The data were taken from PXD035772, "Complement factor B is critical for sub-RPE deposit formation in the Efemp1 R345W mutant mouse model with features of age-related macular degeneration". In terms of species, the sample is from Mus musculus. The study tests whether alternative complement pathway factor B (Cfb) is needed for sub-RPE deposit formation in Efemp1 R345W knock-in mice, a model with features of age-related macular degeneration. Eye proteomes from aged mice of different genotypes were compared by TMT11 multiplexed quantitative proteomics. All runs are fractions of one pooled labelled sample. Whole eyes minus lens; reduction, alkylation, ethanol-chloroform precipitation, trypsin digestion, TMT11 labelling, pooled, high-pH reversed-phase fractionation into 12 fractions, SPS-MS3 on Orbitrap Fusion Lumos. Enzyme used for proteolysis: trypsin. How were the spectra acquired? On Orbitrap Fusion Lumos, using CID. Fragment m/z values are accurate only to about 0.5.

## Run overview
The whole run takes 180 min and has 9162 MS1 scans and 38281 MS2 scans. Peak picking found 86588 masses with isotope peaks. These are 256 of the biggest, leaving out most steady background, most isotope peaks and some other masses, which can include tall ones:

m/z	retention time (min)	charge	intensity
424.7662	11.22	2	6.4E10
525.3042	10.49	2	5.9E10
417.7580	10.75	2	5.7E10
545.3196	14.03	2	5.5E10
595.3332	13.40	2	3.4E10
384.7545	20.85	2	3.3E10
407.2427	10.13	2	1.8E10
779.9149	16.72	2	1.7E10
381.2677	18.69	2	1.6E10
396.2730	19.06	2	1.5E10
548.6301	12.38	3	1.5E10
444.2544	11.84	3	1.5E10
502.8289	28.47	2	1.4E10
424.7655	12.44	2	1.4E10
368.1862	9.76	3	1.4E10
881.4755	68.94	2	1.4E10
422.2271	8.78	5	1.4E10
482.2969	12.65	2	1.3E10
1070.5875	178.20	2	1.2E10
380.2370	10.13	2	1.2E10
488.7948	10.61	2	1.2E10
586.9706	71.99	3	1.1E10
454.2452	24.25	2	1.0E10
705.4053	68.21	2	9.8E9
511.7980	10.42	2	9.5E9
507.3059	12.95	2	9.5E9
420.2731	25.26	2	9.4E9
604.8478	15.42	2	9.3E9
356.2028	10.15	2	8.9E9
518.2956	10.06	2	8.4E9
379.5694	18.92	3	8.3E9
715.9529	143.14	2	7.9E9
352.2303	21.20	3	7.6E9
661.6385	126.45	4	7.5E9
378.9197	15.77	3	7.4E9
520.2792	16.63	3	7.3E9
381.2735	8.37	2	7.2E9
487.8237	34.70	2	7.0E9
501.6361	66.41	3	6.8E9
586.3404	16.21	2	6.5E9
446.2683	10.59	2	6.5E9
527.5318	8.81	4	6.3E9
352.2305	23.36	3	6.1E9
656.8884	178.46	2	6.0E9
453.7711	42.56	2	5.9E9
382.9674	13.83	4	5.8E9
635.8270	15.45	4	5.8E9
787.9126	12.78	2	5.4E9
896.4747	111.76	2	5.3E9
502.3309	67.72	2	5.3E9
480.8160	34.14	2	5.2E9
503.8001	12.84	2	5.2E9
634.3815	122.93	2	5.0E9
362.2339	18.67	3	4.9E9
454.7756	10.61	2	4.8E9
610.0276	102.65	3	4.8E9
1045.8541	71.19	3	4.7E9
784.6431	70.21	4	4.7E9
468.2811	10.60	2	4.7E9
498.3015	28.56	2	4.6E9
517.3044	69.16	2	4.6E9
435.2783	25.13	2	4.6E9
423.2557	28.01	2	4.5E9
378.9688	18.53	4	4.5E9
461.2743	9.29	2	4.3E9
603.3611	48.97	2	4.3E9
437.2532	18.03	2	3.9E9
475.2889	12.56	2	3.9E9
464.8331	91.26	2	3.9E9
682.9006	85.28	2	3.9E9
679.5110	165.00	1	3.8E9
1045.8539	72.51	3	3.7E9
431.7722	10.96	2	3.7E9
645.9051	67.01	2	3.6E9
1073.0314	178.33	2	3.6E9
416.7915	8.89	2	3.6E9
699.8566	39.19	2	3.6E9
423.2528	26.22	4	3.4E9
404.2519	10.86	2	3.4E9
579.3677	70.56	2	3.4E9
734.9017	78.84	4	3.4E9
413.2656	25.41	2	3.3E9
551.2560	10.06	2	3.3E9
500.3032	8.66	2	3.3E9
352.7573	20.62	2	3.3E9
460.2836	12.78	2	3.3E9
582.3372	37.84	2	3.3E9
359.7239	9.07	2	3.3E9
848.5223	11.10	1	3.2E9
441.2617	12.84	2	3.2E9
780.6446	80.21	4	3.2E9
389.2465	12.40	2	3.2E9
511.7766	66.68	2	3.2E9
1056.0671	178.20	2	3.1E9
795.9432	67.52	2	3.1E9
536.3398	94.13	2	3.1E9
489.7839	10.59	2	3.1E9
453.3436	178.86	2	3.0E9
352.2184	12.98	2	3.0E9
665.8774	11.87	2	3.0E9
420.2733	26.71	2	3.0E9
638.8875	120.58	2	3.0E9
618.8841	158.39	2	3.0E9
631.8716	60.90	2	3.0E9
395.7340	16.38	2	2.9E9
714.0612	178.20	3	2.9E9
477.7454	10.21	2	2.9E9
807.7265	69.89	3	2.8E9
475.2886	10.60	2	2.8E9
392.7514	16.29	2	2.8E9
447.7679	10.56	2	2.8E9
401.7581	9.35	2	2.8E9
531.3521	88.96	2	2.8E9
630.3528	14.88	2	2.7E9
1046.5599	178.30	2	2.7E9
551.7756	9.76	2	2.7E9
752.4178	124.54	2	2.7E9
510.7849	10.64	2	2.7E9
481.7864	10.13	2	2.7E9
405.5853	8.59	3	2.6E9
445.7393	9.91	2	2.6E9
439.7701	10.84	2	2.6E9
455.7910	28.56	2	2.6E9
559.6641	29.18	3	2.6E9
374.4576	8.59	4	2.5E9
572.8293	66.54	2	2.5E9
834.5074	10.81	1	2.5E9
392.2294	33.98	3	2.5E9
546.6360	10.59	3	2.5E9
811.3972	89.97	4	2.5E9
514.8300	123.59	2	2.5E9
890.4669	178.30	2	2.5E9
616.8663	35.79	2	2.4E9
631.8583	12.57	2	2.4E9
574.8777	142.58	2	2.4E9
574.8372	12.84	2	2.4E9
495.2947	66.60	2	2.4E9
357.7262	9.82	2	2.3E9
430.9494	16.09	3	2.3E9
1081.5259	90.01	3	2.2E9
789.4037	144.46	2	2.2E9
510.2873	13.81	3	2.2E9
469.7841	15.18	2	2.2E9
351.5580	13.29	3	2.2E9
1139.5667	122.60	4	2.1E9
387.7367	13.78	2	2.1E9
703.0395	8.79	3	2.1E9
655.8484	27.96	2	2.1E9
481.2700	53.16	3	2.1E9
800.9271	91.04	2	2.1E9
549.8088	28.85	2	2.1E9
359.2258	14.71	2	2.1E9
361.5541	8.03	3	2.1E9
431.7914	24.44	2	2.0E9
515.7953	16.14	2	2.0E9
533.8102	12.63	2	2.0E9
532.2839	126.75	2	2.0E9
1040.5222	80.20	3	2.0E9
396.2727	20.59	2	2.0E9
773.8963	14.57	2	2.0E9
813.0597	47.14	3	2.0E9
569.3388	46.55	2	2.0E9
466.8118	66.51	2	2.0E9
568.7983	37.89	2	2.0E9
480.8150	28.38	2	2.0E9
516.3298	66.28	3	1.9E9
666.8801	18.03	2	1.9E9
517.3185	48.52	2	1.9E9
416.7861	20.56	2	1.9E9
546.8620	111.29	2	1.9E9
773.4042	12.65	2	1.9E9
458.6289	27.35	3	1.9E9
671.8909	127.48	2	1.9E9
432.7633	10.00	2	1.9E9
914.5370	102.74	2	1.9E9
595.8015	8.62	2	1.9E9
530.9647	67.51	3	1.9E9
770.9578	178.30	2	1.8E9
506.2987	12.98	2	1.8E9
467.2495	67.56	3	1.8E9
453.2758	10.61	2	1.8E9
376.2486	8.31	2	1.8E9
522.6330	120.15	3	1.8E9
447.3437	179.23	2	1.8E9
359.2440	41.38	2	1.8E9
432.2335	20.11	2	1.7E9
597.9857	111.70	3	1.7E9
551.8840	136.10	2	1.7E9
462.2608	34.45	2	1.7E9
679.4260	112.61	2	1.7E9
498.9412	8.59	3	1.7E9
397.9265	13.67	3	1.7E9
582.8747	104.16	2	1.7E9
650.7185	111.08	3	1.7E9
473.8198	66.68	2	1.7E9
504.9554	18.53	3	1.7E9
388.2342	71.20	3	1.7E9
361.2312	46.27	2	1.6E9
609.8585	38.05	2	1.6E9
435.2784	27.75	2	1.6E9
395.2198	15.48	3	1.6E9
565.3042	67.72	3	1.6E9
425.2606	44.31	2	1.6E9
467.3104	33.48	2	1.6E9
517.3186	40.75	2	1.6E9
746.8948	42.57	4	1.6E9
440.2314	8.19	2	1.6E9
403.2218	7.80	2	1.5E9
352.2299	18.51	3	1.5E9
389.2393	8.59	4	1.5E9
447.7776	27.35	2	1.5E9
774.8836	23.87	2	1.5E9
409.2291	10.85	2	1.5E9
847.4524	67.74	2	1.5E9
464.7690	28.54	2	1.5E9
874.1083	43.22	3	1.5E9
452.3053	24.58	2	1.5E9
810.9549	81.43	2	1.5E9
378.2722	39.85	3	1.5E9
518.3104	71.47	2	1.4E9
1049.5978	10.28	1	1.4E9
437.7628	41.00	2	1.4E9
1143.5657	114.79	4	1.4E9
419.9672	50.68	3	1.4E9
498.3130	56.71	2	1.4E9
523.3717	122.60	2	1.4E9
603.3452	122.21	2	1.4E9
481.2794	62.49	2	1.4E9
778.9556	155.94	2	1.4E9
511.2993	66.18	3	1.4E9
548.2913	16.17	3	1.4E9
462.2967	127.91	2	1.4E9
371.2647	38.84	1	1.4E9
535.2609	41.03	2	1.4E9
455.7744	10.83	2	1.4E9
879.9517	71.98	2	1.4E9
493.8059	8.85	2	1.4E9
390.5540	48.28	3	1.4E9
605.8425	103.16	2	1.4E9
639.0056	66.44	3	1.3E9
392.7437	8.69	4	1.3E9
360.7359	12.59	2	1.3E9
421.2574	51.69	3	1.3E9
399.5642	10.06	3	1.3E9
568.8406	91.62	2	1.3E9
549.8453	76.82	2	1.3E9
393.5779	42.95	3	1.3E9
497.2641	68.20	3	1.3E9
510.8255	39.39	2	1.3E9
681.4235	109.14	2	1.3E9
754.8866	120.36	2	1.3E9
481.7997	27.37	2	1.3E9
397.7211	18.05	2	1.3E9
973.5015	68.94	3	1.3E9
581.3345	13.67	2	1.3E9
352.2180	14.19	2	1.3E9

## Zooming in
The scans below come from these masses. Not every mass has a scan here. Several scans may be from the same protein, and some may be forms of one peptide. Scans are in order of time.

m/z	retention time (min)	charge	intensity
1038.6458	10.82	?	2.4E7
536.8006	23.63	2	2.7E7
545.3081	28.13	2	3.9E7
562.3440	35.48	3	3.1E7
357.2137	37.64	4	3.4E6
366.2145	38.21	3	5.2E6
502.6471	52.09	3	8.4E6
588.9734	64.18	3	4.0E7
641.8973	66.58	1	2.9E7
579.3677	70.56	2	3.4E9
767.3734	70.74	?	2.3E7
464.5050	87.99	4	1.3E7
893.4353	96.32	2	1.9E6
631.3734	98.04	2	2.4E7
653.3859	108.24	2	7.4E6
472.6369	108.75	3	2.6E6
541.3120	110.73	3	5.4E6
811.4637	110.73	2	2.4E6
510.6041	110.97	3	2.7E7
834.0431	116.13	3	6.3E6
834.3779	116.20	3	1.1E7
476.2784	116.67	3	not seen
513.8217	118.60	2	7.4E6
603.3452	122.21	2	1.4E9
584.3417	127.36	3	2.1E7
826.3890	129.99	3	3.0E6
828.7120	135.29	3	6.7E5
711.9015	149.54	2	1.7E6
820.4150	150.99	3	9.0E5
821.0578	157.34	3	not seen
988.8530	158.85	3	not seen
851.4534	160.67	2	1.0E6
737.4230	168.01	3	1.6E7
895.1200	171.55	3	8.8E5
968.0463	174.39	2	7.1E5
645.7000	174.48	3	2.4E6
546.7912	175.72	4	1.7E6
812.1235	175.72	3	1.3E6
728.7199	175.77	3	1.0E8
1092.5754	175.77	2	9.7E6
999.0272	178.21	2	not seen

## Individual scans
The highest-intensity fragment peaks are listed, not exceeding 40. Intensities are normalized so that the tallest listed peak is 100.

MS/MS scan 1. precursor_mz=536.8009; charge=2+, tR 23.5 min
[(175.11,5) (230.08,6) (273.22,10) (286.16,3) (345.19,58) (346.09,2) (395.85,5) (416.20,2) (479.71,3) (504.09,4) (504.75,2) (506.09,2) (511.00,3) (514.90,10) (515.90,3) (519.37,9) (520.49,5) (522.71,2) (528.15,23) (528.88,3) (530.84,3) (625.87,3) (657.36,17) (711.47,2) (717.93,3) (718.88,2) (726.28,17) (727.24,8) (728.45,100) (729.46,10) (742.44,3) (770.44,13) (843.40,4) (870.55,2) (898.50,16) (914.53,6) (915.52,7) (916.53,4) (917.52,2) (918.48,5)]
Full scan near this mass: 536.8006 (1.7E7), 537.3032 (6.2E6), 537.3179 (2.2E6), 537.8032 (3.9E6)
Proposed peptide: [TMT6plex]-DPTNIQR (90%)
From: Spectrin alpha chain, erythrocytic 1 (Spta1, P08032)
Ion assignments: y1+ (175.11) | y2-NH3+ (286.16) | b1+ (345.19) | y3+ (416.20) | precursor-H2O++ (528.15) | b4+ (657.36) | y6-NH3+ (711.47) | y6+ (728.45) | y6+ M+1 (729.46) | a5+ (742.44) | b5+ (770.44) | a6+ (870.55) | b6+ (898.50)

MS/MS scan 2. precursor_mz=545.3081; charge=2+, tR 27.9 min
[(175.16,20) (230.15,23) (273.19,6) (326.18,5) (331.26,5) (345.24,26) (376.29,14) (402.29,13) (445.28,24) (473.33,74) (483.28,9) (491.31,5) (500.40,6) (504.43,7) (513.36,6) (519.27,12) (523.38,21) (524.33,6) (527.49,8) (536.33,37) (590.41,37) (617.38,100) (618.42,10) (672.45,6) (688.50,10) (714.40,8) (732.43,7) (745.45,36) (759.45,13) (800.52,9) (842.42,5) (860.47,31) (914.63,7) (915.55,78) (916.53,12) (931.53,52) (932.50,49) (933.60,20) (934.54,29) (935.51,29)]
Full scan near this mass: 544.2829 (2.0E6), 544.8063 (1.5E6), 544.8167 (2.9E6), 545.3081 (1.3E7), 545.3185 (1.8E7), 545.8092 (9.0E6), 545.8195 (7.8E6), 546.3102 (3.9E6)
Proposed peptide: [TMT6plex]-TSTAPLDR (90%)
From: Mitochondrial adenyl nucleotide antiporter SLC25A24 (Slc25a24, Q8BMD8)
Ion assignments: y1+ (175.16) | y2-NH3+ (273.19) | b1+ (331.26) | y4-NH3+ (483.28) | a3+ (491.31) | y4+ (500.40) | b3+ (519.27) | precursor-H2O++ (536.33) | b4+ (590.41) | y6+ (672.45) | y7+ (759.45) | b6+ (800.52) | b7+ (915.55) | b7+ M+1 (916.53)

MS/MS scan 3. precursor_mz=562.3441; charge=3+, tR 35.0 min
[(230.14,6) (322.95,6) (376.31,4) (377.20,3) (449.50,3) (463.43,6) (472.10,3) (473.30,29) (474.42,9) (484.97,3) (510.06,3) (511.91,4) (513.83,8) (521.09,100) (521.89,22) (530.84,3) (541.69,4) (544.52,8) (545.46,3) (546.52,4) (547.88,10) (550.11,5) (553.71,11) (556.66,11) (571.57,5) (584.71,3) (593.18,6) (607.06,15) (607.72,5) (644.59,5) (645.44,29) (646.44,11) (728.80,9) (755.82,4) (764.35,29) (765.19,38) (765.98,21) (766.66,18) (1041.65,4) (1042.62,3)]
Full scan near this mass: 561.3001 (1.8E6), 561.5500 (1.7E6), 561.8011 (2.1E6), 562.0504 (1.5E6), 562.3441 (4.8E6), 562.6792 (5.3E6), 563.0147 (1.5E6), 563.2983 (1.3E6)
Proposed peptide: [TMT6plex]-GK[TMT6plex]PPSDTAPK[TMT6plex] (99%)
From: DNA topoisomerase 2-beta (Top2b, Q64511)
Ion assignments: b2++ (322.95) | y1+ (376.31) | b5++ (463.43) | y2+ (473.30) | y2+ M+1 (474.42) | b6-H2O++ (511.91) | b6++ (521.09) | y3+ (544.52) | y3+ M+1 (545.46) | precursor-H2O+++ (556.66) | b7++ (571.57) | b8++ (607.06) | b2+ (644.59) | y4+ (645.44) | y4+ M+1 (646.44) | y8+ (1041.65) | y8+ M+1 (1042.62)

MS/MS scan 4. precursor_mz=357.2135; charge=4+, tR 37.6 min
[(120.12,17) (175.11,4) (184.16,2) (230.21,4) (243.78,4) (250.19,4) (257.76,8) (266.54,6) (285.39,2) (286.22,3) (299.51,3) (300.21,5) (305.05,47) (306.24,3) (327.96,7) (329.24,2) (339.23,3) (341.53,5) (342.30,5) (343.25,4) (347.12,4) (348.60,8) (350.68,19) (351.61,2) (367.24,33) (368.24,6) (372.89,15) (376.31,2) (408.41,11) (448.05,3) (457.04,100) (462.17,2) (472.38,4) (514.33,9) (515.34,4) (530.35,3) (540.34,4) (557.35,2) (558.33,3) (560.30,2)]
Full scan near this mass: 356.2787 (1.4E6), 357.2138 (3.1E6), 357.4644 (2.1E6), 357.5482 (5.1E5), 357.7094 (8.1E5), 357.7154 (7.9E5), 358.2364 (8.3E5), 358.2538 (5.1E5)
Proposed peptide: [TMT6plex]-HFPAPDRK[TMT6plex] (98%)
From: Protein strawberry notch homolog 1 (Sbno1, Q689Z5)
Ion assignments: immonium F (120.12) | b2++ (257.76) | y6+++ (305.05) | a1+ (339.23) | b1+ (367.24) | b1+ M+1 (368.24) | y4++ (372.89) | y1+ (376.31) | y5++ (408.41) | y6++ (457.04) | b2+ (514.33) | y7++ (530.35)

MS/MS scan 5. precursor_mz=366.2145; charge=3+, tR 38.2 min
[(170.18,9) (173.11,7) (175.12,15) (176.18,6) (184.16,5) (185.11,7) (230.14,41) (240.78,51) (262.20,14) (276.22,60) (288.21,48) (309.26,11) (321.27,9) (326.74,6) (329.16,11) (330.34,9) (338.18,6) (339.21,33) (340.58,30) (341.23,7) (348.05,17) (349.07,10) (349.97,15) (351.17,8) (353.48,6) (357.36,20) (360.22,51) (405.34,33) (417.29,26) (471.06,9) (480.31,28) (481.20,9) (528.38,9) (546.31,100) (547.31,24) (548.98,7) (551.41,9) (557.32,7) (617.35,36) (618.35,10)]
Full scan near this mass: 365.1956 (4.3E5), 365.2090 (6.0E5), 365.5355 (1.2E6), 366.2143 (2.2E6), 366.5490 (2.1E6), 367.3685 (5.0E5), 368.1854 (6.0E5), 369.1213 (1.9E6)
Proposed peptide: [TMT6plex]-HIAEELR (50%); or [TMT6plex]-HLAEELR (50%)
I/L variants: identical fragment masses.
From: Autophagy-related protein 16-1 (Atg16l1, Q8C0J2) (or a close relative)
Ion assignments under the best match: y1+ (175.12) | b1++ (184.16) | b2++ (240.78) | b3++ (276.22) | y2+ (288.21) | y5++ (309.26) | a1+ (339.21) | b4++ (340.58) | precursor-H2O+++ (360.22) | b5++ (405.34) | y3+ (417.29) | b2+ (480.31) | b2+ M+1 (481.20) | y4+ (546.31) | y4+ M+1 (547.31) | b3+ (551.41) | y5+ (617.35) | y5+ M+1 (618.35)

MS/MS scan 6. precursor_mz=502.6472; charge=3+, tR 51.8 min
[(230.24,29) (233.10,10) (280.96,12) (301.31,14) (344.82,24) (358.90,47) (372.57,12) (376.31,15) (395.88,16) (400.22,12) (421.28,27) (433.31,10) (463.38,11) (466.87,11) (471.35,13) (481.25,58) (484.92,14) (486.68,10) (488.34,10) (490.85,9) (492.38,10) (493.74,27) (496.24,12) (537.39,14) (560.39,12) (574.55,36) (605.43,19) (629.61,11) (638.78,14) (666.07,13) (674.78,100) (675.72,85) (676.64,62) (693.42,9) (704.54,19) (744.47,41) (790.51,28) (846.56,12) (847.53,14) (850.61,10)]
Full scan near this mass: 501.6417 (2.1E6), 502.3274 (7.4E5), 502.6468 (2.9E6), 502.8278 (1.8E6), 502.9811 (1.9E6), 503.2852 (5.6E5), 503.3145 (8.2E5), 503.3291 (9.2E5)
Proposed peptide: [TMT6plex]-EK[TMT6plex]PPYGK[TMT6plex] (95%)
From: Sodium/potassium/calcium exchanger 4 (Slc24a4, Q8CGQ8)
Ion assignments: b2++ (358.90) | y1+ (376.31) | y5++ (395.88) | y2+ (433.31) | b5++ (537.39) | y6++ (574.55) | y4+ (693.42) | y5+ (790.51)

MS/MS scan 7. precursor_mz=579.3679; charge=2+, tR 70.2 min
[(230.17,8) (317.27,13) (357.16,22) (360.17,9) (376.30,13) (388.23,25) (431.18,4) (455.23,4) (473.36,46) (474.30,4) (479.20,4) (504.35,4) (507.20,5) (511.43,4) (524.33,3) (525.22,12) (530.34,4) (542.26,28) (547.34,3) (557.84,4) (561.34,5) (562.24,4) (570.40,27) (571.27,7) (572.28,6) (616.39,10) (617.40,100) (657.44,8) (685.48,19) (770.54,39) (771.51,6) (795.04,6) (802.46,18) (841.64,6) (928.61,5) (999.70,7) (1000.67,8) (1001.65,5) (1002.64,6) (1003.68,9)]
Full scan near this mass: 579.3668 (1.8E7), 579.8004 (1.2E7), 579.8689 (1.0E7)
Proposed peptide: [TMT6plex]-SAPSIPK[TMT6plex] (70%)
From: Malate dehydrogenase, cytoplasmic (Mdh1, P14152), if the peptide is right
Ion assignments: b1+ (317.27) | a2+ (360.17) | y1+ (376.30) | b2+ (388.23) | y2+ (473.36) | y2+ M+1 (474.30) | precursor-H2O++ (570.40) | a5+ (657.44) | b5+ (685.48) | y5+ (770.54) | y5+ M+1 (771.51) | y6+ (841.64)

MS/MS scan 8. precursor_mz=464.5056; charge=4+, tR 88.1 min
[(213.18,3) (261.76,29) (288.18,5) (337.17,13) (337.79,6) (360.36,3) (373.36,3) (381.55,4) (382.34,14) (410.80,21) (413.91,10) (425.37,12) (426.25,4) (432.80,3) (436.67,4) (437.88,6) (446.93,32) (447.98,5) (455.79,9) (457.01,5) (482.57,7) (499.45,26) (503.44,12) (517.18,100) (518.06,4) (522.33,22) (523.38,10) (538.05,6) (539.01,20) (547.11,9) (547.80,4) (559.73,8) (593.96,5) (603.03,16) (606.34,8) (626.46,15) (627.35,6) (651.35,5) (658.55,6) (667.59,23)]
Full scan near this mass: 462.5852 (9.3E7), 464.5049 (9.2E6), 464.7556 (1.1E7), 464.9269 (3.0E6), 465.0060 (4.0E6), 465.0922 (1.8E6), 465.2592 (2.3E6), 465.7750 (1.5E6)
Proposed peptide: [TMT6plex]-APLDHELAQEPHLR (99%)
From: Chloride intracellular channel protein 3 (Clic3, Q9D7P7)
Ion assignments: y4++ (261.76) | y2+ (288.18) | b5++ (382.34) | y10+++ (410.80) | y3+ (425.37) | y3+ M+1 (426.25) | b6++ (446.93) | y8++ (482.57) | b7++ (503.44) | y4+ (522.33) | y4+ M+1 (523.38) | b8++ (539.01) | y9++ (547.11) | b9++ (603.03) | b4+ (626.46) | b4+ M+1 (627.35) | y5+ (651.35) | b10++ (667.59)

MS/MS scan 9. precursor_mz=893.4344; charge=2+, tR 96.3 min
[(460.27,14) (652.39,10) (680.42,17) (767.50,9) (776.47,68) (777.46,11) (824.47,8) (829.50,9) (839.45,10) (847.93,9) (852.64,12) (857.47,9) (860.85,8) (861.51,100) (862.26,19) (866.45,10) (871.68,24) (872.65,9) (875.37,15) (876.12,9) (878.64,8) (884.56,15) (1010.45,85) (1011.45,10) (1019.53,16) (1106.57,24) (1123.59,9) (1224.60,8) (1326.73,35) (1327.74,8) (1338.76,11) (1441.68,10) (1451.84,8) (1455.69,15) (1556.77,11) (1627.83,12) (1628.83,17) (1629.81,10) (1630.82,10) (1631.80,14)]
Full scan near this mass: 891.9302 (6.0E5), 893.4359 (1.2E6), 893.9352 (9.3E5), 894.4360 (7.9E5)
Proposed peptide: [TMT6plex]-TEGYSGADITNIC[Carbamidomethyl]R (99%)
From: Katanin p60 ATPase-containing subunit A-like 1 (Katnal1, Q8K0T4)
Ion assignments: b2+ (460.27) | a4+ (652.39) | b4+ (680.42) | b5+ (767.50) | y6+ (776.47) | y6+ M+1 (777.46) | b6+ (824.47) | precursor-H2O++ (884.56) | b8+ (1010.45) | b8+ M+1 (1011.45) | y9+ (1019.53) | y10+ (1106.57) | b9+ (1123.59) | b10+ (1224.60) | y12+ (1326.73) | y12+ M+1 (1327.74) | b11+ (1338.76) | b12+ (1451.84) | y13+ (1455.69)

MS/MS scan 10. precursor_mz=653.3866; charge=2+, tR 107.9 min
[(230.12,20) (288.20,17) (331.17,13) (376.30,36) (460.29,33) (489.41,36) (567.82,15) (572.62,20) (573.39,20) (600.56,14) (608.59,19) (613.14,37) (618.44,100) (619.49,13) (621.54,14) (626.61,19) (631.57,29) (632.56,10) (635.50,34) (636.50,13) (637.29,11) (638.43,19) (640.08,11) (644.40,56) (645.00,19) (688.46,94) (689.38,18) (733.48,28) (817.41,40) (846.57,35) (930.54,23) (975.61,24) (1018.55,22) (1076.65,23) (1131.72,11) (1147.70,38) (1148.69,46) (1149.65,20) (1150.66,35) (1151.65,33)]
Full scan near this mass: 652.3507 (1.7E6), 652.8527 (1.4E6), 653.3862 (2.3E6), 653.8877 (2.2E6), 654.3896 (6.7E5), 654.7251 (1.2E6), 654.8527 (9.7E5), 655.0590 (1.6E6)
Proposed peptide: [TMT6plex]-TELDELK[TMT6plex] (99%)
From: Huntingtin-interacting protein 1 (Hip1, Q8VD75)
Ion assignments: b1+ (331.17) | y1+ (376.30) | b2+ (460.29) | y2+ (489.41) | b3+ (573.39) | y3+ (618.44) | y3+ M+1 (619.49) | precursor-H2O++ (644.40) | b4+ (688.46) | b4+ M+1 (689.38) | y4+ (733.48) | b5+ (817.41) | y5+ (846.57) | b6+ (930.54) | y6+ (975.61)

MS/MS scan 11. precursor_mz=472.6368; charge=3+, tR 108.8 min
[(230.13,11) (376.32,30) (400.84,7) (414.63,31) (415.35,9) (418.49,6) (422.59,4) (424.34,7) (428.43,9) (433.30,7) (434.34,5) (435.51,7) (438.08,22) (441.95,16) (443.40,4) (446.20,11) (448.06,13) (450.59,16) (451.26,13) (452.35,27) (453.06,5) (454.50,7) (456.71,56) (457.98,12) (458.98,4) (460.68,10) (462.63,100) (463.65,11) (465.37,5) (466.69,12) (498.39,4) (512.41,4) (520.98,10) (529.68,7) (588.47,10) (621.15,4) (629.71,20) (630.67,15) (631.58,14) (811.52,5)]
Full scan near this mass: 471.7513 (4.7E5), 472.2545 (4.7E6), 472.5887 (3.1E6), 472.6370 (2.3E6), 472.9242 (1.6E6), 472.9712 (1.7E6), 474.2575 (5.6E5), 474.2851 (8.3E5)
Proposed peptide: [TMT6plex]-RELAELVK[TMT6plex] (80%)
From: Chromatin modification-related protein MEAF6 (Meaf6, Q2VPQ9), if the peptide is right
Ion assignments: y1+ (376.32) | b5++ (414.63) | y6++ (451.26) | b6-H2O++ or b6-NH3++ (462.63) | precursor-H2O+++ (466.69) | b2-NH3+ (498.39) | b7++ (520.98) | y3+ (588.47) | b5-NH3+ (811.52)

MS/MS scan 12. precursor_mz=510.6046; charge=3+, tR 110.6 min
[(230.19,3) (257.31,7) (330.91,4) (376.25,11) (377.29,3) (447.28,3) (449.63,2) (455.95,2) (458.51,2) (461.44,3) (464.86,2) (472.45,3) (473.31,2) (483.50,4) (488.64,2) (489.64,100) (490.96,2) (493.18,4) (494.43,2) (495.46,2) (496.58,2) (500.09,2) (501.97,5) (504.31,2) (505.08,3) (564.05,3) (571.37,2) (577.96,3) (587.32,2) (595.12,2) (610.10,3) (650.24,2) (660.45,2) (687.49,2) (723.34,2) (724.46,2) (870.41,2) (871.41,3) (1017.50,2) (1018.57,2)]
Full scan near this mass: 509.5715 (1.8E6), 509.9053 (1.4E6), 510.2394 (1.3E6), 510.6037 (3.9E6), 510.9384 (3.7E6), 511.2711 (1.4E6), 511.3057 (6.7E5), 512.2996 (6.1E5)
Proposed peptide: [TMT6plex]-M[Oxidation]MTGGFFHK[TMT6plex] (85%); or [TMT6plex]-MM[Oxidation]TGGFFHK[TMT6plex] (15%)
Localization is not certain.
From: 4-aminobutyrate aminotransferase, mitochondrial (Abat, P61922)
Ion assignments under the best match: y2++ (257.31) | y3++ (330.91) | y1+ (376.25) | y6++ (461.44) | b5+ (723.34) | b6+ (870.41) | b7+ (1017.50) | b7+ M+1 (1018.57)

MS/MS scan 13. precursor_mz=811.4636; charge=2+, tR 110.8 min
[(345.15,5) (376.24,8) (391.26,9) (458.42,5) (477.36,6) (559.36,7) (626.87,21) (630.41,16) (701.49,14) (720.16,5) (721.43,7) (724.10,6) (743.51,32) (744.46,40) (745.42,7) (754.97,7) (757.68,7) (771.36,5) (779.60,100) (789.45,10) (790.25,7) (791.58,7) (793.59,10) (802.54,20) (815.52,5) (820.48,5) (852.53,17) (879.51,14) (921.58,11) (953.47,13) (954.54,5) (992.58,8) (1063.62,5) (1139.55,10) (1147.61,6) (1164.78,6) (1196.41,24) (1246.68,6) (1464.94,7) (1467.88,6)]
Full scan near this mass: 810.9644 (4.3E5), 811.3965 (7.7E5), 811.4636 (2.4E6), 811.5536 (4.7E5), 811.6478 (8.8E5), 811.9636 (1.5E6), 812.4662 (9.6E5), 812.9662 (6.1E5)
Proposed peptide: [TMT6plex]-EVTALAPSTM[Oxidation]K[TMT6plex] (98%)
From: a variant or close relative of Actin, cytoplasmic 1 (Actb, P60710)
Ion assignments: y1+ (376.24) | b2+ (458.42) | b3+ (559.36) | b4+ (630.41) | b5+ (743.51) | y5-NH3+ (791.58) | precursor-H2O++ (802.54) | y6+ (879.51) | y7+ (992.58) | y8+ (1063.62) | y9-NH3+ (1147.61) | y9+ (1164.78)

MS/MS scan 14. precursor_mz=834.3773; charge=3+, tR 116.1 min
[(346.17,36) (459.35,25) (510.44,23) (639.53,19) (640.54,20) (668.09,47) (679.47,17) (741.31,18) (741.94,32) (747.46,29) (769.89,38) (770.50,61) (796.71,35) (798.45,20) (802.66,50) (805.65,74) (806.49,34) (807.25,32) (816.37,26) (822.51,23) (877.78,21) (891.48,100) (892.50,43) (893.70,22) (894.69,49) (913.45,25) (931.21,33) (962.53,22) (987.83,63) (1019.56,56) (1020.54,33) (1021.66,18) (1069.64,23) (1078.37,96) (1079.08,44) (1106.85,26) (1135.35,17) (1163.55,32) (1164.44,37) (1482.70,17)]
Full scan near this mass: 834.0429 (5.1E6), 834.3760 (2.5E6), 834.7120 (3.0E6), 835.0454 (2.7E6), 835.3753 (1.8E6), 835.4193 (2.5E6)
Proposed peptide: [TMT6plex]-FQSSSM[Oxidation]SYGGGFGAGSC[Carbamidomethyl]QLGGGR via the M+1 peak (90%)
From: Keratin, type I cytoskeletal 13 (Krt13, P08730) (or a close relative)
Ion assignments: y4+ (346.17) | y5+ (459.35) | y11++ (510.44) | b10++ (639.53) | b11++ (668.09) | b4+ (679.47) | b12++ (741.31) | y7+ (747.46) | b13++ (769.89) | b14++ (805.65) | y8-H2O+ (816.37) | b16++ (877.78) | y9+ (891.48) | y9+ M+1 (892.50) | b6+ (913.45) | y10+ (962.53) | y11+ (1019.56) | y11+ M+1 (1020.54) | b19++ (1078.37) | b20++ (1106.85) | b21++ (1135.35) | b8+ or b22++ (1163.55) | y16-H2O+ (1482.70)

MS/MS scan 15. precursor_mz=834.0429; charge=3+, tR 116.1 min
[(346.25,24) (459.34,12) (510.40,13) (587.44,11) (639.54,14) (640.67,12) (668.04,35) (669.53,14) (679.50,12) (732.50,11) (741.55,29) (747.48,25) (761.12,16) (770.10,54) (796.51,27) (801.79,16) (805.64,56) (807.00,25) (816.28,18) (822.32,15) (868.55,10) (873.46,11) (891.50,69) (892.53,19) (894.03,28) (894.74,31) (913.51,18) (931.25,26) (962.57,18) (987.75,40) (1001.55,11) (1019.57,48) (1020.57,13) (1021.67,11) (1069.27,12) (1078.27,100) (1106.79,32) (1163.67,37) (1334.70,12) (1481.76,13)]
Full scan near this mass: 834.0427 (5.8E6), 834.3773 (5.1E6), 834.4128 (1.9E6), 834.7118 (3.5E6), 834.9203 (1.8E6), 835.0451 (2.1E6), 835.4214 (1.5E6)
Proposed peptide: [TMT6plex]-FQSSSM[Oxidation]SYGGGFGAGSC[Carbamidomethyl]QLGGGR (99%)
From: Keratin, type I cytoskeletal 13 (Krt13, P08730) (or a close relative)
Ion assignments: y4+ (346.25) | y5+ (459.34) | y11++ (510.40) | y6+ (587.44) | b10++ (639.54) | b11++ (668.04) | y15++ (669.53) | b4+ (679.50) | b12-H2O++ (732.50) | b12++ (741.55) | y7+ (747.48) | b13-H2O++ (761.12) | b13++ (770.10) | b14-H2O++ (796.51) | b14++ (805.64) | y9-H2O+ (873.46) | y9+ (891.50) | y9+ M+1 (892.53) | b6+ (913.51) | y10+ (962.57) | y11-H2O+ (1001.55) | y11+ (1019.57) | y11+ M+1 (1020.57) | b19-H2O++ (1069.27) | b19++ (1078.27) | b20++ (1106.79) | b22++ or b8+ (1163.67) | b11+ (1334.70) | b12+ (1481.76)

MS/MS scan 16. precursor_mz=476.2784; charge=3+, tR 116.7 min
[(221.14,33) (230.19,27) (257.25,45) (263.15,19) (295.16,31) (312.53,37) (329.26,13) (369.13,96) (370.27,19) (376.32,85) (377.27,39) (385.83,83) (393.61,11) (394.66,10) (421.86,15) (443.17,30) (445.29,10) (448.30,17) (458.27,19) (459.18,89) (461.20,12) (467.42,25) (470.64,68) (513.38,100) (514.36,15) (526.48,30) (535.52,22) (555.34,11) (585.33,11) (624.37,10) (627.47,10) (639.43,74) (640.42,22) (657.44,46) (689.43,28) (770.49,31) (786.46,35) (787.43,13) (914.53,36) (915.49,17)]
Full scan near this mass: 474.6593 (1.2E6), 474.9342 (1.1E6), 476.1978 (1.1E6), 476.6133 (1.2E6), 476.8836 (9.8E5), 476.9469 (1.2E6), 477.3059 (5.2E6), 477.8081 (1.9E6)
Proposed peptide: [TMT6plex]-FVYFQHK[TMT6plex] (98%)
From: F-box only protein 50 (Nccrp1, G3X9C2)
Ion assignments: y2++ (257.25) | y1+ (376.32) | b4++ (393.61) | a2+ (448.30) | precursor-H2O+++ (470.64) | y2+ (513.38) | y2+ M+1 (514.36) | b6++ (526.48) | y3-NH3+ (624.37) | b3+ (639.43) | b3+ M+1 (640.42) | b4+ (786.46) | b4+ M+1 (787.43) | b5+ (914.53) | b5+ M+1 (915.49)

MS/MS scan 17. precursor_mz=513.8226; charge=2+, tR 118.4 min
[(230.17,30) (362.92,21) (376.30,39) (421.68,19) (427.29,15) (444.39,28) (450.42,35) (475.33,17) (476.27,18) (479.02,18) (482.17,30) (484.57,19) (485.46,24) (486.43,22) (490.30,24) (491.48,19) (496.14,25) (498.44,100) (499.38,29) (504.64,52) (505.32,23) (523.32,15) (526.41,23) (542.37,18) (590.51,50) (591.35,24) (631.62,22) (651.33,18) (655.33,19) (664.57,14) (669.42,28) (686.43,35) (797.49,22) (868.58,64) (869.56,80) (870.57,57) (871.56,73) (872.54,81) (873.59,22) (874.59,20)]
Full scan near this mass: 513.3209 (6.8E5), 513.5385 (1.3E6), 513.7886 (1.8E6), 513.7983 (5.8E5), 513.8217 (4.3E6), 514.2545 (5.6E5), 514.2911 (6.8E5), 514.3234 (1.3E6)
Proposed peptide: no reliable match

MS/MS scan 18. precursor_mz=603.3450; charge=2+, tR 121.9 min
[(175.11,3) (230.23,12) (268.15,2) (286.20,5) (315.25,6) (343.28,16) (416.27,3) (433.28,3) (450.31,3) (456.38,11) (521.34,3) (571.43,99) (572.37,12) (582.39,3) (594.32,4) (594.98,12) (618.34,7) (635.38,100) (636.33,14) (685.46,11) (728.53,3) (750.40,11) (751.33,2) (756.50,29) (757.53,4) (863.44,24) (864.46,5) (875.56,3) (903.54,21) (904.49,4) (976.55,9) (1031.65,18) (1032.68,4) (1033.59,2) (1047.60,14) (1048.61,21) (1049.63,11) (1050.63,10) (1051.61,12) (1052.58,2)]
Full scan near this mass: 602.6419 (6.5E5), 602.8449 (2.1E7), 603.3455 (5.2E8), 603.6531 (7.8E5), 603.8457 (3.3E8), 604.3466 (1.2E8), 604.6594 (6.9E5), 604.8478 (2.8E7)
Proposed peptide: [TMT6plex]-LLDNAFQR (99%)
From: Keratocan (Kera, O35367)
Ion assignments: y1+ (175.11) | y2-NH3+ (286.20) | a1+ (315.25) | b1+ (343.28) | y3-NH3+ (433.28) | y3+ (450.31) | b2+ (456.38) | y4+ (521.34) | b3+ (571.43) | b3+ M+1 (572.37) | precursor-H2O++ (594.32) | y5-NH3+ (618.34) | y5+ (635.38) | y5+ M+1 (636.33) | b4+ (685.46) | a5+ (728.53) | y6+ (750.40) | y6+ M+1 (751.33) | b5+ (756.50) | b5+ M+1 (757.53) | y7+ (863.44) | y7+ M+1 (864.46) | a6+ (875.56) | b6+ (903.54) | b6+ M+1 (904.49) | b7+ (1031.65) | b7+ M+1 (1032.68)

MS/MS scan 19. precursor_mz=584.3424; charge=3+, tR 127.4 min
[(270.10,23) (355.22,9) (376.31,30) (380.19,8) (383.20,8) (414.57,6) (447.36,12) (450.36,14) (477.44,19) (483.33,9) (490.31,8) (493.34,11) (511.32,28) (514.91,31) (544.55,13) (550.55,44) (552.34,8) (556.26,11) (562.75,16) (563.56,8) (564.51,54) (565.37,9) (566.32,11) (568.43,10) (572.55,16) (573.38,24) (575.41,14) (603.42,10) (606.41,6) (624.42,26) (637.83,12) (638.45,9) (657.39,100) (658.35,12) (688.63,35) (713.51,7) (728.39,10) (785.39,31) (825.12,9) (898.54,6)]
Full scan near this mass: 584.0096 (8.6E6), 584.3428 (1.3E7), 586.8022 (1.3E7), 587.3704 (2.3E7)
Proposed peptide: [TMT6plex]-LASAQQAEVFTK[TMT6plex] (90%)
From: Coiled-coil domain-containing protein 136 (Ccdc136, Q3TVA9)
Ion assignments: y1+ (376.31) | b7++ (450.36) | y2+ (477.44) | b3-H2O+ (483.33) | b8++ (514.91) | b9++ (564.51) | b4+ (572.55) | y3-H2O+ (606.41) | y3+ (624.42) | b10++ (637.83) | b11++ (688.63)

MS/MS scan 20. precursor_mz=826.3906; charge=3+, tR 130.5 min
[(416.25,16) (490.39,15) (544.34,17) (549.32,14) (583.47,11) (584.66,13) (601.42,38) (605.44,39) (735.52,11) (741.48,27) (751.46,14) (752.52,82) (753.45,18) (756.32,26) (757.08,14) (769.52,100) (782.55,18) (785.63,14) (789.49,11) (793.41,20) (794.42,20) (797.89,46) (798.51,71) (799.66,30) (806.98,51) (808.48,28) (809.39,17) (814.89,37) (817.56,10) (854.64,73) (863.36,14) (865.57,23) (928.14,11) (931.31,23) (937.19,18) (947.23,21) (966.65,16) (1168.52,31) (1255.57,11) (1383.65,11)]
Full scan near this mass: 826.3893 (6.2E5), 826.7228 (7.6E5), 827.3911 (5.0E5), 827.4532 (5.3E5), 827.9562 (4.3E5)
Proposed peptide: [TMT6plex]-DDLM[Oxidation]DM[Oxidation]DASQQTLFDNK[TMT6plex] (99%)
From: Huntingtin-interacting protein 1 (Hip1, Q8VD75)
Ion assignments: y2+ (490.39) | b7++ (549.32) | b8++ (584.66) | y3+ (605.44) | y4-NH3+ (735.52) | y4+ (752.52) | y4+ M+1 (753.45) | b11++ (756.32) | b12-H2O++ (797.89) | b12++ (806.98) | b5-H2O+ (817.56) | b13-H2O++ (854.64) | b13++ (863.36) | y5+ (865.57) | b14-H2O++ (928.14) | b14++ (937.19) | y6+ (966.65) | b8+ (1168.52) | b9+ (1255.57) | b10+ (1383.65)

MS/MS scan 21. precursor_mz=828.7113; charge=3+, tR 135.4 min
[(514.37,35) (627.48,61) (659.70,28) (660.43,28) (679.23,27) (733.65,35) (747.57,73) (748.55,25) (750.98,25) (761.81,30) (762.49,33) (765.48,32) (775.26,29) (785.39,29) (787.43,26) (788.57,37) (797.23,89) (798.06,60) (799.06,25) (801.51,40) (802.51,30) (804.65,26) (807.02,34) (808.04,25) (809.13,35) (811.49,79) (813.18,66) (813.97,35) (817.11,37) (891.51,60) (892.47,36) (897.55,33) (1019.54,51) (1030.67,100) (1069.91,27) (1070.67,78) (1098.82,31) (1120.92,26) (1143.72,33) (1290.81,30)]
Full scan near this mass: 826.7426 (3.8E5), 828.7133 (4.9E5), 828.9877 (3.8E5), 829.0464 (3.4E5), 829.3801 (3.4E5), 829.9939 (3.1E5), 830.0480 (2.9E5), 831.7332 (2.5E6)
Compared with scan 15, this peptide measures about 15.99 Da lighter. The peaks in common include that scan's b4+, y7+, y9+ and y11+. Moved by the same mass, divided by the ion's charge: scan 15's b6+ to 897.55, b11++ to 659.70, b12++ to 733.65, b13++ to 761.81, b19++ to 1069.91.
Proposed peptide: [TMT6plex]-FQSSSMSYGGGFGAGSC[Carbamidomethyl]QLGGGR (90%)
From: Keratin, type I cytoskeletal 13 (Krt13, P08730) (or a close relative)
Ion assignments: b11++ (659.70) | b4+ (679.23) | b12++ (733.65) | y7+ (747.57) | y7+ M+1 (748.55) | y16++ (750.98) | b13++ (761.81) | y17-H2O++ (785.39) | b14-H2O++ (788.57) | b15-H2O++ (817.11) | y9+ (891.51) | y9+ M+1 (892.47) | b6+ (897.55) | y11+ (1019.54) | b19++ (1069.91) | b20++ (1098.82)

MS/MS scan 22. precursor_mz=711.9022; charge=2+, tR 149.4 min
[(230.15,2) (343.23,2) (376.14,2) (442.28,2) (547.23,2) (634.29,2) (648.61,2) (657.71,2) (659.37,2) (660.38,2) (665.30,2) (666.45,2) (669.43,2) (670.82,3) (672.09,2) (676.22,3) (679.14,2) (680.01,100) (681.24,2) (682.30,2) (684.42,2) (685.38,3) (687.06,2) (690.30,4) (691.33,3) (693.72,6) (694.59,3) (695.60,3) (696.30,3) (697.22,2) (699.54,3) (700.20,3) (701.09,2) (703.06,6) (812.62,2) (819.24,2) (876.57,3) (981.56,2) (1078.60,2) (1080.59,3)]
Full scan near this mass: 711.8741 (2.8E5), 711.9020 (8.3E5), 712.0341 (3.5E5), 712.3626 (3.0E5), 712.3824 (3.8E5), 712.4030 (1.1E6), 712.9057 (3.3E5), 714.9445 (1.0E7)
Proposed peptide: [TMT6plex]-LVSSLM[Oxidation]PFQR (90%)
From: SWI/SNF-related matrix-associated actin-dependent regulator of chromatin subfamily A-like protein 1 (Smarcal1, Q8BJL0)
Ion assignments: precursor-H2O++ (703.06) | y8+ (981.56) | y9+ (1080.59)

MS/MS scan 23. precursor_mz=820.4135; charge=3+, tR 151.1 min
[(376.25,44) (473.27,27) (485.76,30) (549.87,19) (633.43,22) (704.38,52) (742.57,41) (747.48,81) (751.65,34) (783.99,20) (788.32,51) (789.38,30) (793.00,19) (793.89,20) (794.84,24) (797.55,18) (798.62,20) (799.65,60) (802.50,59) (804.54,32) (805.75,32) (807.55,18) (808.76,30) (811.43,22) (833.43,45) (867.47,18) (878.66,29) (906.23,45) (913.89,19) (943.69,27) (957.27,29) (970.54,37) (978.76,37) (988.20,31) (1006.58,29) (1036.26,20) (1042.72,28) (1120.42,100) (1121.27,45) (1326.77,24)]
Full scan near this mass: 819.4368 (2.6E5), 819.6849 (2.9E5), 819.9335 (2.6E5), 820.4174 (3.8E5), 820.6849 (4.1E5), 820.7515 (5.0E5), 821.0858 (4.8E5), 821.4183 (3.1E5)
Proposed peptide: [TMT6plex]-ALAQELNELDYHEAASVNSR (90%)
From: Alpha-actinin-3 (Actn3, O88990)
Ion assignments: y3+ (376.25) | y9++ (485.76) | b8++ (549.87) | y6+ (633.43) | y7+ (704.38) | b5+ (742.57) | y14-H2O++ (793.89) | y8+ (833.43) | b13++ (878.66) | b14++ (913.89) | y9+ (970.54) | y17++ (988.20) | b17++ (1042.72) | b10+ (1326.77)

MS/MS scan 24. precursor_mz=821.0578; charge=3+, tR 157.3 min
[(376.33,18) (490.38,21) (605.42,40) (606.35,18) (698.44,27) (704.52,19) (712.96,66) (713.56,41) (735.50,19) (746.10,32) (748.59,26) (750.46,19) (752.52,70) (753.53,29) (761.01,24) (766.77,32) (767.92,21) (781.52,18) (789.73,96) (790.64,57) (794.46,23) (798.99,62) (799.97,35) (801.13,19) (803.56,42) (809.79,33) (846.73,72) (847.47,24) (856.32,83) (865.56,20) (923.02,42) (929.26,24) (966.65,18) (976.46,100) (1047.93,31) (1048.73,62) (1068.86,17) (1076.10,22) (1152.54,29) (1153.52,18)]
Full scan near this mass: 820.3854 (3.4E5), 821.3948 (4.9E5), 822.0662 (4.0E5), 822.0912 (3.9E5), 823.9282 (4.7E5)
Relative to scan 20, this peptide measures about 16.00 Da lighter. Recurring here: that scan's y2+, y3+, y4+, y5+ and y6+. Shifted by that mass, divided by the ion's charge: that scan's b8+ to 1152.54, b12++ to 798.99, b14++ to 929.26.
Proposed peptide: [TMT6plex]-DDLMDM[Oxidation]DASQQTLFDNK[TMT6plex] (65%); or [TMT6plex]-DDLM[Oxidation]DMDASQQTLFDNK[TMT6plex] (35%)
Localization is not certain.
From: Huntingtin-interacting protein 1 (Hip1, Q8VD75)
Ion assignments under the best match: y1+ (376.33) | y2+ (490.38) | y3+ (605.42) | y3+ M+1 (606.35) | b4+ (704.52) | y4-NH3+ (735.50) | y11++ or b11++ (748.59) | y4+ (752.52) | y4+ M+1 (753.53) | b12++ (798.99) | b13-H2O++ (846.73) | y5-H2O+ (847.47) | y5+ (865.56) | b14++ (929.26) | y6+ (966.65) | b8+ (1152.54) | b8+ M+1 (1153.52)

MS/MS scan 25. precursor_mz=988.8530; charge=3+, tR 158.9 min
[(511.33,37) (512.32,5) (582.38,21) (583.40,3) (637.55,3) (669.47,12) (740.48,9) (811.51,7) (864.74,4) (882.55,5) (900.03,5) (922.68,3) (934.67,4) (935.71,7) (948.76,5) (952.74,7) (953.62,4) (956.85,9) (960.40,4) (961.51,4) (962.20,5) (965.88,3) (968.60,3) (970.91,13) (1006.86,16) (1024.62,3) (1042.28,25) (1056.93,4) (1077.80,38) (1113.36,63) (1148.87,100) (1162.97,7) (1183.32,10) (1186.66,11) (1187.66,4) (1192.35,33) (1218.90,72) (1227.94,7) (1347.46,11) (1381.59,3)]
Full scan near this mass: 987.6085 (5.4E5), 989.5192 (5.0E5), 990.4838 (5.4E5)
Proposed peptide: [TMT6plex]-FAAPVSGAQQPSASAGAAAAAAAAASAPAAPR (90%)
From: E3 ubiquitin-protein ligase ZNRF2 (Znrf2, Q71FD5)
Ion assignments: y5+ (511.33) | y5+ M+1 (512.32) | y6+ (582.38) | y6+ M+1 (583.40) | y7+ (669.47) | y8+ (740.48) | y9+ (811.51) | b17++ (864.74) | y10+ (882.55) | b18++ (900.03) | b20-H2O++ (962.20) | b20++ (970.91) | b21++ (1006.86) | y12+ (1024.62) | b22++ (1042.28) | b23++ (1077.80) | b24++ (1113.36) | b25++ (1148.87) | b26-H2O++ (1183.32) | b10+ (1186.66) | b10+ M+1 (1187.66) | b26++ (1192.35) | b27-H2O++ (1218.90) | b30++ (1347.46)

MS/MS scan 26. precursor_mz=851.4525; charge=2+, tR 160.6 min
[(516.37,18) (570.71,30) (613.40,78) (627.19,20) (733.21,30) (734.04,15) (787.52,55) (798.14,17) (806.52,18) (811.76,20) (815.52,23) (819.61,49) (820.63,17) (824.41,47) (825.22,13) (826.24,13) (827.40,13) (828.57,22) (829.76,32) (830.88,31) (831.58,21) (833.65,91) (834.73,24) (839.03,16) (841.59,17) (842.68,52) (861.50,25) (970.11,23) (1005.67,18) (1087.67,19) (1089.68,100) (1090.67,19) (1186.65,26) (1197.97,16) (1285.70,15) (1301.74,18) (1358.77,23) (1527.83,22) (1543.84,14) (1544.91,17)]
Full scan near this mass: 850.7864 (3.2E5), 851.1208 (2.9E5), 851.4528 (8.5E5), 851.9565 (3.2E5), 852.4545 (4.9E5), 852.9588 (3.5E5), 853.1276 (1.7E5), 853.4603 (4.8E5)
Proposed peptide: [TMT6plex]-NGPDTFPVEVLER (99%)
From: Msx2-interacting protein (Spen, A2ADB0)
Ion assignments: y4+ (516.37) | b4+ (613.40) | y7+ (841.59) | precursor-H2O++ (842.68) | b6+ (861.50) | y9+ (1089.68) | y9+ M+1 (1090.67) | b9+ (1186.65) | b10+ (1285.70) | y11+ (1301.74) | y12+ (1358.77) | b12+ (1527.83)

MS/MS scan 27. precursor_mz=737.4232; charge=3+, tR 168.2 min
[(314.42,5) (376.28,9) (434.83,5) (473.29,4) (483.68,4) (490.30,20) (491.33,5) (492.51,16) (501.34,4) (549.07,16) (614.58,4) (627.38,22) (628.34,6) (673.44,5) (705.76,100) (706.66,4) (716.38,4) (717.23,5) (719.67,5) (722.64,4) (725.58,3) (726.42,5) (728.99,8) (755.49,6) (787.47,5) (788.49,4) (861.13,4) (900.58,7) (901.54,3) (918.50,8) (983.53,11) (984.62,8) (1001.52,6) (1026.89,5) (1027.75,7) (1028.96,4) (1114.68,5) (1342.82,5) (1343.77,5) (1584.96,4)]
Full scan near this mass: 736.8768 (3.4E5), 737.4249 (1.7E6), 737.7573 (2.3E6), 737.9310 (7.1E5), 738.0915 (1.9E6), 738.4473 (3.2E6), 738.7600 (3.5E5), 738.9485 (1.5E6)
Proposed peptide: [TMT6plex]-SNLENLTLLDLQHNK[TMT6plex] (99%)
From: Keratocan (Kera, O35367)
Ion assignments: y3++ (314.42) | y1+ (376.28) | y5++ (434.83) | y2-NH3+ (473.29) | y2+ (490.30) | y2+ M+1 (491.33) | y6++ or b7-H2O++ (492.51) | b7++ (501.34) | y7++ or b8-H2O++ (549.07) | b9++ (614.58) | y3+ (627.38) | y3+ M+1 (628.34) | b4+ (673.44) | b11-H2O++ (719.67) | y4+ (755.49) | b5+ (787.47) | b13++ (861.13) | b6+ (900.58) | b6+ M+1 (901.54) | y6+ or b7-H2O+ (983.53) | b7+ (1001.52) | b8+ (1114.68) | b10+ (1342.82) | b10+ M+1 (1343.77)

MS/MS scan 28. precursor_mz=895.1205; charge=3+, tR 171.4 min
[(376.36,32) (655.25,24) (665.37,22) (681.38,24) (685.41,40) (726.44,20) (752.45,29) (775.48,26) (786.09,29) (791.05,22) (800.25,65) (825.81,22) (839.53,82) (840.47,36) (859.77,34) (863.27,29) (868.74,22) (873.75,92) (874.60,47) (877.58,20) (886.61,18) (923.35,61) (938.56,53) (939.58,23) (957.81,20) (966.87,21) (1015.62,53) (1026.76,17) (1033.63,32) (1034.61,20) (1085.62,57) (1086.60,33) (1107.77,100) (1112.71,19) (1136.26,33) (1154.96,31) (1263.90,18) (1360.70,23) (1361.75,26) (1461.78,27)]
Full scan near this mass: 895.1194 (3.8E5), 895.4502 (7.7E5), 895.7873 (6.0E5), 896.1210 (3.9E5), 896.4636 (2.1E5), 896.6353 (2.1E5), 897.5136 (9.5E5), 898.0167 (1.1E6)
Proposed peptide: [TMT6plex]-VLNVAFC[Carbamidomethyl]PDDTHFVSSSSDK[TMT6plex] (99%)
From: Superkiller complex protein 8 (Skic8, Q9ERF3)
Ion assignments: y1+ (376.36) | y4+ (665.37) | b5+ (726.44) | y5+ (752.45) | y19+++ (786.09) | b12-H2O++ (791.05) | b12++ (800.25) | y13++ (825.81) | y6+ (839.53) | y6+ M+1 (840.47) | b13++ (873.75) | b14++ (923.35) | y7+ (938.56) | y7+ M+1 (939.58) | b15-H2O++ (957.81) | b15++ (966.87) | b7+ (1033.63) | b7+ M+1 (1034.61) | y8+ (1085.62) | y8+ M+1 (1086.60) | b8-H2O+ or y18-H2O++ (1112.71) | b19++ (1154.96) | b10+ (1360.70) | b11+ (1461.78)

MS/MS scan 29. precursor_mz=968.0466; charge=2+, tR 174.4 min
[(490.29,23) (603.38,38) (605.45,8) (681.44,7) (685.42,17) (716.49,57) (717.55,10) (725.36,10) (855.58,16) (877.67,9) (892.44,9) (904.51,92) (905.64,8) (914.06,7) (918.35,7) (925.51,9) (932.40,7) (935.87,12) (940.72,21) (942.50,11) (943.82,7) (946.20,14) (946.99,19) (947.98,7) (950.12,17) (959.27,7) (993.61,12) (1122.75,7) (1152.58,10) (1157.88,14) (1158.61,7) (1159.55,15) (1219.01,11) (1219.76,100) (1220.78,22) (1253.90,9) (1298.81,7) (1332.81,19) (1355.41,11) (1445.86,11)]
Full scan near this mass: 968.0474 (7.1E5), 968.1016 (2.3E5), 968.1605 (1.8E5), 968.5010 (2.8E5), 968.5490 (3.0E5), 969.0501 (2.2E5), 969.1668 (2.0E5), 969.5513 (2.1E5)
Proposed peptide: [TMT6plex]-MELLPETSSLTQK[TMT6plex] (99%)
From: Cilia- and flagella-associated protein 36 (Cfap36, Q8C6E0)
Ion assignments: b2+ (490.29) | b3+ (603.38) | y3+ (605.45) | b4+ (716.49) | b4+ M+1 (717.55) | y6+ (892.44) | b6+ (942.50) | precursor-H2O++ (959.27) | y7+ (993.61) | y8+ (1122.75) | y9+ (1219.76) | y9+ M+1 (1220.78) | y10+ (1332.81) | y11+ (1445.86)

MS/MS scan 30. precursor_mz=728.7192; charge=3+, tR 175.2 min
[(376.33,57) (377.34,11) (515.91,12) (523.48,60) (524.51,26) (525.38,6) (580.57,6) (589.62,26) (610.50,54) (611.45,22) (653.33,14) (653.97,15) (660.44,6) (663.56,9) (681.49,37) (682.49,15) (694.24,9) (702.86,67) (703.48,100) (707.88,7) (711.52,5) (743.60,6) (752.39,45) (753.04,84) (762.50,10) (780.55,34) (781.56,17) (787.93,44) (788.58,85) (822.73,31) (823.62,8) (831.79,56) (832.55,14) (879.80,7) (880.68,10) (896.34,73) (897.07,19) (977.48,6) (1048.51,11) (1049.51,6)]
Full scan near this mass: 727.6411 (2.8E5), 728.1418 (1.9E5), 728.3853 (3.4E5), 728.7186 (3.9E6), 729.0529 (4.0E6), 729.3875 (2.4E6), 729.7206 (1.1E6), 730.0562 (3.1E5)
Proposed peptide: [TMT6plex]-ETAETDTAEQVVASFK[TMT6plex] (99%)
From: Alpha-actinin-3 (Actn3, O88990)
Ion assignments: y1+ (376.33) | y1+ M+1 (377.34) | b8-H2O++ (515.91) | y2+ (523.48) | y2+ M+1 (524.51) | b9-H2O++ (580.57) | b9++ (589.62) | y3+ (610.50) | y3+ M+1 (611.45) | b10++ (653.33) | b4+ (660.44) | y4-H2O+ (663.56) | y4+ (681.49) | y4+ M+1 (682.49) | b11++ (702.86) | b12++ (752.39) | y5-H2O+ (762.50) | y5+ (780.55) | y5+ M+1 (781.56) | b13++ (787.93) | b14-H2O++ (822.73) | b14++ (831.79) | y6+ (879.80) | b7+ (977.48) | b8+ (1048.51) | b8+ M+1 (1049.51)

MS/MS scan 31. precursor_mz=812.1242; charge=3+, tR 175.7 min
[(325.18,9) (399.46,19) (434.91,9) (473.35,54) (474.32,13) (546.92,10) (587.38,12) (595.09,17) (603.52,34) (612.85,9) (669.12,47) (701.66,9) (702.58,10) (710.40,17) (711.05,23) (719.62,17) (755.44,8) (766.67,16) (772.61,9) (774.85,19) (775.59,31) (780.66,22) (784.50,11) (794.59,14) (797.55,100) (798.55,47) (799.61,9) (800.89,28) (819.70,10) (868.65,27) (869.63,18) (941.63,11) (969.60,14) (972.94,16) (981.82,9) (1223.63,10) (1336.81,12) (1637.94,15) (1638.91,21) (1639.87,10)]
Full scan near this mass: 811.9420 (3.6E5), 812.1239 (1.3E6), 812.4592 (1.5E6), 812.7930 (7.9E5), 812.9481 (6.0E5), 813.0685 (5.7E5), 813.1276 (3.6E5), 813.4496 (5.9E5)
Proposed peptide: [TMT6plex]-VAPEEHPVLLTEAPLNPK[TMT6plex], carrying a sodium ion in place of a proton (+21.982 Da) at an undetermined site (40%)
From: Actin, cytoplasmic 1 (Actb, P60710) (or a close relative), if the peptide is right
Ion assignments: y5++ (399.46) | y6++ (434.91) | y2+ (473.35) | y2+ M+1 (474.32) | y3+ (587.38) | b9-H2O++ (603.52) | b10++ (669.12) | b11-H2O++ (710.40) | b11++ (719.62) | y5+ (797.55) | y5+ M+1 (798.55) | b13++ (819.70) | y6+ (868.65) | y6+ M+1 (869.63) | y15++ (969.60) | b16++ (981.82) | b9+ (1223.63) | b10+ (1336.81) | b13+ (1637.94)

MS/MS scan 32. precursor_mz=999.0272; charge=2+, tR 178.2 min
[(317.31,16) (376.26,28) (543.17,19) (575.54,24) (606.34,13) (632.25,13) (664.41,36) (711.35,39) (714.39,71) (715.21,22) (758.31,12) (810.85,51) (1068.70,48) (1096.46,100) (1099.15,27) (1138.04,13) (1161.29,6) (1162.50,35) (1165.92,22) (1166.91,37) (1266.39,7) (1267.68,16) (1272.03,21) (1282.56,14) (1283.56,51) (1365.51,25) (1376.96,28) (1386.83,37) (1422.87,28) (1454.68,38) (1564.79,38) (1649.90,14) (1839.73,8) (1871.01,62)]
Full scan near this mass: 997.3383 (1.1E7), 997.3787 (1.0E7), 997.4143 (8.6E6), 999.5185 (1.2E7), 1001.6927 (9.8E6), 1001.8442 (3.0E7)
Proposed peptide: unknown

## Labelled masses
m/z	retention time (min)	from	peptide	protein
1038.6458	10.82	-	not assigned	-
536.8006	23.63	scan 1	[TMT6plex]-DPTNIQR	Spta1
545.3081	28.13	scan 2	[TMT6plex]-TSTAPLDR	Slc25a24
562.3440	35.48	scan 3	[TMT6plex]-GK[TMT6plex]PPSDTAPK[TMT6plex]	Top2b
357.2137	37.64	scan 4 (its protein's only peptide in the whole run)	[TMT6plex]-HFPAPDRK[TMT6plex]	Sbno1 (rests on one peptide)
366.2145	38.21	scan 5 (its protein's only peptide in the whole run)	[TMT6plex]-HIAEELR (I or L uncertain)	Atg16l1 (or a close relative) (rests on one peptide)
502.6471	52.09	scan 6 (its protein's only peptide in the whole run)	[TMT6plex]-EK[TMT6plex]PPYGK[TMT6plex]	Slc24a4 (rests on one peptide)
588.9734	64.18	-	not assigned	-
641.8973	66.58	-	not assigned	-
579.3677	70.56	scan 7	[TMT6plex]-SAPSIPK[TMT6plex] (uncertain)	Mdh1, if the peptide is right
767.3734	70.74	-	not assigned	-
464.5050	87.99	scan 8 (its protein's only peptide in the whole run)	[TMT6plex]-APLDHELAQEPHLR	Clic3 (rests on one peptide)
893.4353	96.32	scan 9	[TMT6plex]-TEGYSGADITNIC[Carbamidomethyl]R	Katnal1
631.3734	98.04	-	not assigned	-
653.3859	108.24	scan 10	[TMT6plex]-TELDELK[TMT6plex]	Hip1
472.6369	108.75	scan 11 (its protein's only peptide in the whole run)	[TMT6plex]-RELAELVK[TMT6plex] (uncertain)	Meaf6, if the peptide is right (rests on one peptide)
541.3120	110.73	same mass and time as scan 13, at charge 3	[TMT6plex]-EVTALAPSTM[Oxidation]K[TMT6plex]	a variant or close relative of Actb
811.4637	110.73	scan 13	[TMT6plex]-EVTALAPSTM[Oxidation]K[TMT6plex]	a variant or close relative of Actb
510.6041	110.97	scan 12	[TMT6plex]-M[Oxidation]MTGGFFHK[TMT6plex] (site uncertain)	Abat
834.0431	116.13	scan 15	[TMT6plex]-FQSSSM[Oxidation]SYGGGFGAGSC[Carbamidomethyl]QLGGGR	Krt13 (or a close relative)
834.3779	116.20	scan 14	[TMT6plex]-FQSSSM[Oxidation]SYGGGFGAGSC[Carbamidomethyl]QLGGGR via the M+1 peak	Krt13 (or a close relative)
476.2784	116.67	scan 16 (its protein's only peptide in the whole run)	[TMT6plex]-FVYFQHK[TMT6plex]	Nccrp1 (rests on one peptide)
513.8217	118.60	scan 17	not assigned	-
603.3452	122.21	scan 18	[TMT6plex]-LLDNAFQR	Kera
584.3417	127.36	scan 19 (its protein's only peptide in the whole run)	[TMT6plex]-LASAQQAEVFTK[TMT6plex]	Ccdc136 (rests on one peptide)
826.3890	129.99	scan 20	[TMT6plex]-DDLM[Oxidation]DM[Oxidation]DASQQTLFDNK[TMT6plex]	Hip1
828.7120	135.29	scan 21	[TMT6plex]-FQSSSMSYGGGFGAGSC[Carbamidomethyl]QLGGGR	Krt13 (or a close relative)
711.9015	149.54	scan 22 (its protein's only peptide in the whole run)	[TMT6plex]-LVSSLM[Oxidation]PFQR	Smarcal1 (rests on one peptide)
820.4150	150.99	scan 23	[TMT6plex]-ALAQELNELDYHEAASVNSR	Actn3
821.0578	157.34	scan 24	[TMT6plex]-DDLMDM[Oxidation]DASQQTLFDNK[TMT6plex] (site uncertain)	Hip1
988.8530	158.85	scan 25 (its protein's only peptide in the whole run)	[TMT6plex]-FAAPVSGAQQPSASAGAAAAAAAAASAPAAPR	Znrf2 (rests on one peptide)
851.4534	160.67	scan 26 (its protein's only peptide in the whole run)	[TMT6plex]-NGPDTFPVEVLER	Spen (rests on one peptide)
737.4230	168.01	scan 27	[TMT6plex]-SNLENLTLLDLQHNK[TMT6plex]	Kera
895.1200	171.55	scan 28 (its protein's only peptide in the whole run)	[TMT6plex]-VLNVAFC[Carbamidomethyl]PDDTHFVSSSSDK[TMT6plex]	Skic8 (rests on one peptide)
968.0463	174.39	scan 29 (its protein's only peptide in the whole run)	[TMT6plex]-MELLPETSSLTQK[TMT6plex]	Cfap36 (rests on one peptide)
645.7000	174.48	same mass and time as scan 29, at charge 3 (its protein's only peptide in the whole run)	[TMT6plex]-MELLPETSSLTQK[TMT6plex]	Cfap36 (rests on one peptide)
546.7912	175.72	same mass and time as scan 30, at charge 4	[TMT6plex]-ETAETDTAEQVVASFK[TMT6plex]	Actn3
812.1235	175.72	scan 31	[TMT6plex]-VAPEEHPVLLTEAPLNPK[TMT6plex] with a sodium ion in place of a proton (+21.982 Da); the site is not settled (only a guess)	Actb (or a close relative), if the peptide is right
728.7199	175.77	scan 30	[TMT6plex]-ETAETDTAEQVVASFK[TMT6plex]	Actn3
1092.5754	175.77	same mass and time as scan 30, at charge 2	[TMT6plex]-ETAETDTAEQVVASFK[TMT6plex]	Actn3
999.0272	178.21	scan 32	not assigned	-

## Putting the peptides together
- Scans 10, 20 and 24: 2 peptides of Huntingtin-interacting protein 1 (Hip1, Q8VD75). These scans cover residues 330-346 and 435-441 of its 1029 residues.
- Scans 18 and 27: 2 peptides of Keratocan (Kera, O35367). These scans cover residues 164-186 of its 351 residues.
- Scans 23 and 30: 2 peptides of Alpha-actinin-3 (Actn3, O88990). These scans cover residues 469-488 and 827-842 of its 900 residues.